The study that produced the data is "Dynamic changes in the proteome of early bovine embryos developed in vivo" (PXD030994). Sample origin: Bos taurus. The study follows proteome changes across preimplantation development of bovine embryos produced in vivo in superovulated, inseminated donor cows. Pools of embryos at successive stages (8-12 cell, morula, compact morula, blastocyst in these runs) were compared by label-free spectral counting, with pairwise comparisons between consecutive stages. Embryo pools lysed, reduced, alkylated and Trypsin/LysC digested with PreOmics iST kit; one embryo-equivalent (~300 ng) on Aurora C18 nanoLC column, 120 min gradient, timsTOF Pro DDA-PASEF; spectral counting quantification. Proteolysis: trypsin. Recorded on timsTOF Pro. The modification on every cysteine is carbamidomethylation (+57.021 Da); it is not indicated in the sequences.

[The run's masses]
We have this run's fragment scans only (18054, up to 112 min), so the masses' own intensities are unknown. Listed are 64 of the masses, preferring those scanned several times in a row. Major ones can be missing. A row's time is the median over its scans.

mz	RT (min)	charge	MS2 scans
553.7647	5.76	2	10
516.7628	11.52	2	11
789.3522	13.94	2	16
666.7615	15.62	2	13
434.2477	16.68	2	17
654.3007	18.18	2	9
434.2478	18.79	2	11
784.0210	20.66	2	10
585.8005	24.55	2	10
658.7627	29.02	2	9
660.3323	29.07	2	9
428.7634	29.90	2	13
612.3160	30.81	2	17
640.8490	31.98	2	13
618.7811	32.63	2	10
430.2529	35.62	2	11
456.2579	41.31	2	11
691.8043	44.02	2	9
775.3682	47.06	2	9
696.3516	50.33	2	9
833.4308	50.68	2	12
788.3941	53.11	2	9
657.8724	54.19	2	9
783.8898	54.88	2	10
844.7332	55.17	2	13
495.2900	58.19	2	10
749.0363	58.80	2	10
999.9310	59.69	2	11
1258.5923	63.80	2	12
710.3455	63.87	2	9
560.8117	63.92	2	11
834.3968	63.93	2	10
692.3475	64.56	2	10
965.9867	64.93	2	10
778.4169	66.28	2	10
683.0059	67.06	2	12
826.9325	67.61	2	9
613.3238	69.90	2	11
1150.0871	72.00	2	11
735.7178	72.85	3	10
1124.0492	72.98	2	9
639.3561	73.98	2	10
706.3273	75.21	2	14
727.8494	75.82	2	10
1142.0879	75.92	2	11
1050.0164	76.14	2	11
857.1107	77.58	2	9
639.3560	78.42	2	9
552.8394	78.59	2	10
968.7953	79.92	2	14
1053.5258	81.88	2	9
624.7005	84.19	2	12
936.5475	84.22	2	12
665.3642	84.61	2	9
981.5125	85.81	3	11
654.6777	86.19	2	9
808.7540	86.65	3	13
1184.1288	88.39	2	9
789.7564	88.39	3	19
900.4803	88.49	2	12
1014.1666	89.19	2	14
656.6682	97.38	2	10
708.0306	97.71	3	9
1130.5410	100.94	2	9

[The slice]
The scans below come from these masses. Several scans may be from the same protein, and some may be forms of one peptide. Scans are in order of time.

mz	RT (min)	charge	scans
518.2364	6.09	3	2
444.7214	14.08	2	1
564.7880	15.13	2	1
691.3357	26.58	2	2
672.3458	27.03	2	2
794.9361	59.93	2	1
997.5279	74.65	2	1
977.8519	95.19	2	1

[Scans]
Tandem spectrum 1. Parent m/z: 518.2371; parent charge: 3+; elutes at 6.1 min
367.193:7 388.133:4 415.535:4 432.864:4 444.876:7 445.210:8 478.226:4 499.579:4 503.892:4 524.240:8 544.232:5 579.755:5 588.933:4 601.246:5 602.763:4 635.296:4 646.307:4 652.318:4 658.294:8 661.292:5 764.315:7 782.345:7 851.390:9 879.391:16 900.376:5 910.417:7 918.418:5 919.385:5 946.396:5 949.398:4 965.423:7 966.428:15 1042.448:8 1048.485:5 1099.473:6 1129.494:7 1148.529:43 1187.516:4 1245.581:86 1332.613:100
Rank 1: no peptide assigned

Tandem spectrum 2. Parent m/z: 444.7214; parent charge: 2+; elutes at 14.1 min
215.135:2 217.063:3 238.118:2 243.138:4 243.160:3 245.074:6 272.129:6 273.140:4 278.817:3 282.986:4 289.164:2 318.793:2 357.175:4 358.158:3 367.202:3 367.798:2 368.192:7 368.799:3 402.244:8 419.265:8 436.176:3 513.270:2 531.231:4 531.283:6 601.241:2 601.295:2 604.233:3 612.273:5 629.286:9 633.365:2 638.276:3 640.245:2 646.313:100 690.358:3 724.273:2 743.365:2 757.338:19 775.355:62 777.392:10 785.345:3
Rank 1: IEDELNR (0.98)
Marked peaks:
| m/z | ion |
|---|---|
| 289.16 | y2 |
| 402.24 | y3 |
| 531.28 | y4 |
| 646.31 | y5 |
| 775.36 | y6 |
| 358.16 | b3 |
| 513.27 | y4-H2O |
| 629.29 | y5-NH3 |
| 757.34 | y6-H2O |
| 215.14 | a2 |
| 245.07 | int ED |
| 357.18 | int ELN |

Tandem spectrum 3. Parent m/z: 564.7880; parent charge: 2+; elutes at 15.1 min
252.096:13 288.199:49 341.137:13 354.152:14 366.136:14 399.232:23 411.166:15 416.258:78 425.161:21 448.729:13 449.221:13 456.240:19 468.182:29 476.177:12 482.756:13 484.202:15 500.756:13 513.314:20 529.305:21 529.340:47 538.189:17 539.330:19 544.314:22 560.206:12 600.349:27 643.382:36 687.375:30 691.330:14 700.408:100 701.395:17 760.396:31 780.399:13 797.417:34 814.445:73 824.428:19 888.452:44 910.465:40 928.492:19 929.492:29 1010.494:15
Rank 1: EANNGNLQLR (0.99)
Marked peaks:
| m/z | ion |
|---|---|
| 288.20 | y2 |
| 416.26 | y3 |
| 529.34 | y4 |
| 643.38 | y5 |
| 700.41 | y6 |
| 814.45 | y7 |
| 928.49 | y8 |
| 399.23 | y3-NH3 |
| 797.42 | y7-NH3 |
| 456.24 | y8-NH3++ |
| 468.18 | b5-H2O |

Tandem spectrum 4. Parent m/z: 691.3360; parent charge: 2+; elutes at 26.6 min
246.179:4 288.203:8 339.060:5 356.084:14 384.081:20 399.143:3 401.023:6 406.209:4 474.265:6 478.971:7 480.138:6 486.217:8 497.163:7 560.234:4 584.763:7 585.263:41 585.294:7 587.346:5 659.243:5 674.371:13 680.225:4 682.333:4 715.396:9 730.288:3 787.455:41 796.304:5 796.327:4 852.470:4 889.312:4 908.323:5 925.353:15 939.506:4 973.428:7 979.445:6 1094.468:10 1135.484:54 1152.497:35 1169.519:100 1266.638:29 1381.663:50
Rank 1: DPETSHQLADLR (0.99)
Marked peaks:
| m/z | ion |
|---|---|
| 288.20 | y2 |
| 474.27 | y4 |
| 587.35 | y5 |
| 715.40 | y6 |
| 852.47 | y7 |
| 939.51 | y8 |
| 585.29 | y10++ |
| 1266.64 | y11 |
| 979.45 | b9 |
| 1094.47 | b10 |
| 682.33 | precursor-H2O++ |
| 1381.66 | precursor |

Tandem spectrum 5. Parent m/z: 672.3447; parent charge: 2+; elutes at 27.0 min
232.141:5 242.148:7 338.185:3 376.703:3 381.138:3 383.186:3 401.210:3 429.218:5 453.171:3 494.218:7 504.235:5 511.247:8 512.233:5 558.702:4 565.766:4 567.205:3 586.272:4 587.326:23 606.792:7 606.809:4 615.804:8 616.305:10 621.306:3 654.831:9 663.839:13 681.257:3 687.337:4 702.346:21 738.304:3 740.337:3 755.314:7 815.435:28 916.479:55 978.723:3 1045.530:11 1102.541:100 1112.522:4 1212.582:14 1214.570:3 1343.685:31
Rank 1: LQGETLDQQVGR (0.99)
Marked peaks:
| m/z | ion |
|---|---|
| 232.14 | y2 |
| 587.33 | y5 |
| 702.35 | y6 |
| 815.44 | y7 |
| 916.48 | y8 |
| 1045.53 | y9 |
| 1102.54 | y10 |
| 615.80 | y11++ |
| 242.15 | b2 |
| 1212.58 | y11-H2O |
| 606.81 | y11-H2O++ |
| 511.25 | b5-H2O |
| 512.23 | b5-NH3 |
| 740.34 | b7-NH3 |
| 663.84 | precursor-NH3++ |
| 1343.69 | precursor |
| 616.31 | y11++ 13C |

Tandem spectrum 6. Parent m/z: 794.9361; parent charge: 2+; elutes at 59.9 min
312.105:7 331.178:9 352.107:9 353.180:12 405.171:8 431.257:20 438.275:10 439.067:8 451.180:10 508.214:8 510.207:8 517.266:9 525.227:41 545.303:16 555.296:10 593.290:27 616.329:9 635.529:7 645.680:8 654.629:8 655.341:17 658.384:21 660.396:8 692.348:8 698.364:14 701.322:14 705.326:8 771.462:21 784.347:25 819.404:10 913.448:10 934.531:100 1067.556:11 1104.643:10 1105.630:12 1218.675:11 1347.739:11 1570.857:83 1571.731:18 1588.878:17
Rank 1: QIENGIYLINGQVK (0.99)
Marked peaks:
| m/z | ion |
|---|---|
| 431.26 | y4 |
| 545.30 | y5 |
| 658.38 | y6 |
| 771.46 | y7 |
| 934.53 | y8 |
| 1104.64 | y10 |
| 1218.68 | y11 |
| 1347.74 | y12 |
| 655.34 | b6 |
| 353.18 | b3-H2O |
| 525.23 | b5-NH3 |

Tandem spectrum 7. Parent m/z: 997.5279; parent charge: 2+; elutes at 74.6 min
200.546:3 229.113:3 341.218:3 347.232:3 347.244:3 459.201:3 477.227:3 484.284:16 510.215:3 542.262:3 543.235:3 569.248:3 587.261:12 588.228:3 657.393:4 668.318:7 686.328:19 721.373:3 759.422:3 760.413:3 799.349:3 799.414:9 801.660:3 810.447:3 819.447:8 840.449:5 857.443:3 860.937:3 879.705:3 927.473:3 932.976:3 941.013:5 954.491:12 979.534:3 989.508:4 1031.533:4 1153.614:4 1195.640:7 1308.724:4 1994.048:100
Rank 1: DLETQVIQLNEQVHSLK (0.99)
Marked peaks:
| m/z | ion |
|---|---|
| 347.23 | y3 |
| 484.28 | y4 |
| 840.45 | y7 |
| 954.49 | y8 |
| 1195.64 | y10 |
| 1308.72 | y11 |
| 229.11 | b2 |
| 459.20 | b4 |
| 587.26 | b5 |
| 686.33 | b6 |
| 799.41 | b7 |
| 927.47 | b8 |
| 759.42 | y13-H2O++ |
| 810.45 | y14-NH3++ |
| 569.25 | b5-H2O |
| 668.32 | b6-H2O |
| 1994.05 | precursor |
| 341.22 | int QVI |

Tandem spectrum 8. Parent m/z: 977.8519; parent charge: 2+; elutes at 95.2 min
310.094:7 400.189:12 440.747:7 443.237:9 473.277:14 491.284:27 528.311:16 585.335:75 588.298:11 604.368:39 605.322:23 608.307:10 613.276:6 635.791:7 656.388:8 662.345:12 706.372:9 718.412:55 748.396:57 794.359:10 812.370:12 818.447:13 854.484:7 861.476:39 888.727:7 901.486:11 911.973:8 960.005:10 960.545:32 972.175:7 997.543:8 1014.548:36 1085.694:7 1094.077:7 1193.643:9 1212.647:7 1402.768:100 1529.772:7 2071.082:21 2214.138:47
Rank 1: no reliable match

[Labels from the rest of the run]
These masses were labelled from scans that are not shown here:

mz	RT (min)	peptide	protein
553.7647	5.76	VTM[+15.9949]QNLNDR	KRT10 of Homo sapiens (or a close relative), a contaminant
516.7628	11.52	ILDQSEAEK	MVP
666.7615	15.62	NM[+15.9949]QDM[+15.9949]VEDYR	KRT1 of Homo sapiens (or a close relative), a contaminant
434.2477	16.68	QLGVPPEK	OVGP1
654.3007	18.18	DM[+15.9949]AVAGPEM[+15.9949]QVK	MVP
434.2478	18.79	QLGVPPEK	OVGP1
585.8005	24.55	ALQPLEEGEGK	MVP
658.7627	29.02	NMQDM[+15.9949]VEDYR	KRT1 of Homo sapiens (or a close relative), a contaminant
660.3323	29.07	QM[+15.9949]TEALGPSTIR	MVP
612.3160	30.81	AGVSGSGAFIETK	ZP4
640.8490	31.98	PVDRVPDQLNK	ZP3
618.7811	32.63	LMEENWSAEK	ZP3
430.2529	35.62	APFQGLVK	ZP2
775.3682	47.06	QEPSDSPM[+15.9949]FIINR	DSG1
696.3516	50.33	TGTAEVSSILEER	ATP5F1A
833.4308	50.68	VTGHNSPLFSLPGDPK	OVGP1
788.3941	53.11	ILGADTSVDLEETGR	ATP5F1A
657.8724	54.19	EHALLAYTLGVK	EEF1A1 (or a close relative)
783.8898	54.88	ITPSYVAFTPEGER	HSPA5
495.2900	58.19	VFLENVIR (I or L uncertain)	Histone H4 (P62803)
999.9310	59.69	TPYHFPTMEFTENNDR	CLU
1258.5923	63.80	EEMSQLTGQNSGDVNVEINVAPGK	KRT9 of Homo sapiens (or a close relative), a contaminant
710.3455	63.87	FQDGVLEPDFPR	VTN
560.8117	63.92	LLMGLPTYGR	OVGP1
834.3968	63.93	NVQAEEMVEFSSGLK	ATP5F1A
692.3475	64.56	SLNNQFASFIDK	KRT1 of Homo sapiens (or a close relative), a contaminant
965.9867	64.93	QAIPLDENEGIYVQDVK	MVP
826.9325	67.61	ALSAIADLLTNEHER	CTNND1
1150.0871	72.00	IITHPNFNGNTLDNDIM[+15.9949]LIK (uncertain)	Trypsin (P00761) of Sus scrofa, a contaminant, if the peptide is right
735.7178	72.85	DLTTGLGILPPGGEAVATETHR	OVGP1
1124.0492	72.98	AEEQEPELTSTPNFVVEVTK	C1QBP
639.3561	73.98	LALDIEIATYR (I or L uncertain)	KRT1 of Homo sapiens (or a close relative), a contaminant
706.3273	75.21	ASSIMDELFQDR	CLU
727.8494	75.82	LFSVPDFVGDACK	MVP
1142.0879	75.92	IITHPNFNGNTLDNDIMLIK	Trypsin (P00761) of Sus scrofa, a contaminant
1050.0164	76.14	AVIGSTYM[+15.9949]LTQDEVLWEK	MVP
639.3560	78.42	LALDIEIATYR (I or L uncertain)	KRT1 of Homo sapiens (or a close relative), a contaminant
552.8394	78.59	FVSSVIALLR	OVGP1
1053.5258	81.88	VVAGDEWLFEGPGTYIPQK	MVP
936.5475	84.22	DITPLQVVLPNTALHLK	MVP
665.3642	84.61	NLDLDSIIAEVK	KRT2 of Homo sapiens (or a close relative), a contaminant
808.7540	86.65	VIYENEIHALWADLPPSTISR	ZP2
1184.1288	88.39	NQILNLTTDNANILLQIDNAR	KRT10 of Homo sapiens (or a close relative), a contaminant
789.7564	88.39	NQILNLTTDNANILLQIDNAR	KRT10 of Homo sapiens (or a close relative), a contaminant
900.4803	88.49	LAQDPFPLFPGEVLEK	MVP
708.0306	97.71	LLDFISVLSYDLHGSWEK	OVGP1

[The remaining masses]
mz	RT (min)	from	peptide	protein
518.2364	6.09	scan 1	unassigned	-
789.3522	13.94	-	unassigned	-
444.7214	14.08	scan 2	IEDELNR	NPC1
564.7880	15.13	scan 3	EANNGNLQLR	SSB
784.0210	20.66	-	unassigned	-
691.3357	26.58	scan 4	DPETSHQLADLR	SHMT2
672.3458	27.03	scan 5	LQGETLDQQVGR	NPC1
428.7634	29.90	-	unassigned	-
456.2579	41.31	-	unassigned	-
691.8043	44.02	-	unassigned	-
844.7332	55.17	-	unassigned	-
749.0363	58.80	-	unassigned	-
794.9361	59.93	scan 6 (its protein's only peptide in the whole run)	QIENGIYLINGQVK	ODR4 (rests on one peptide)
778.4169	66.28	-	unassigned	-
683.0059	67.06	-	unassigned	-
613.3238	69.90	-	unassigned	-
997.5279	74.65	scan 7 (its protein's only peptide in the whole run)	DLETQVIQLNEQVHSLK	MAPRE2 (rests on one peptide)
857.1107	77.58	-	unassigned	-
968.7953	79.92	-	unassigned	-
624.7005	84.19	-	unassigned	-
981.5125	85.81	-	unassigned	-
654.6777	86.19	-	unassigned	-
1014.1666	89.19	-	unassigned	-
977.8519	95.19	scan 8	unassigned	-
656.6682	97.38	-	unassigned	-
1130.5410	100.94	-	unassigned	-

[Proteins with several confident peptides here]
- Scans 2 and 5: 2 peptides of NPC intracellular cholesterol transporter 1 (NPC1, A0A3Q1NDF8). These scans cover residues 609-615 and 715-726 of its 1291 residues.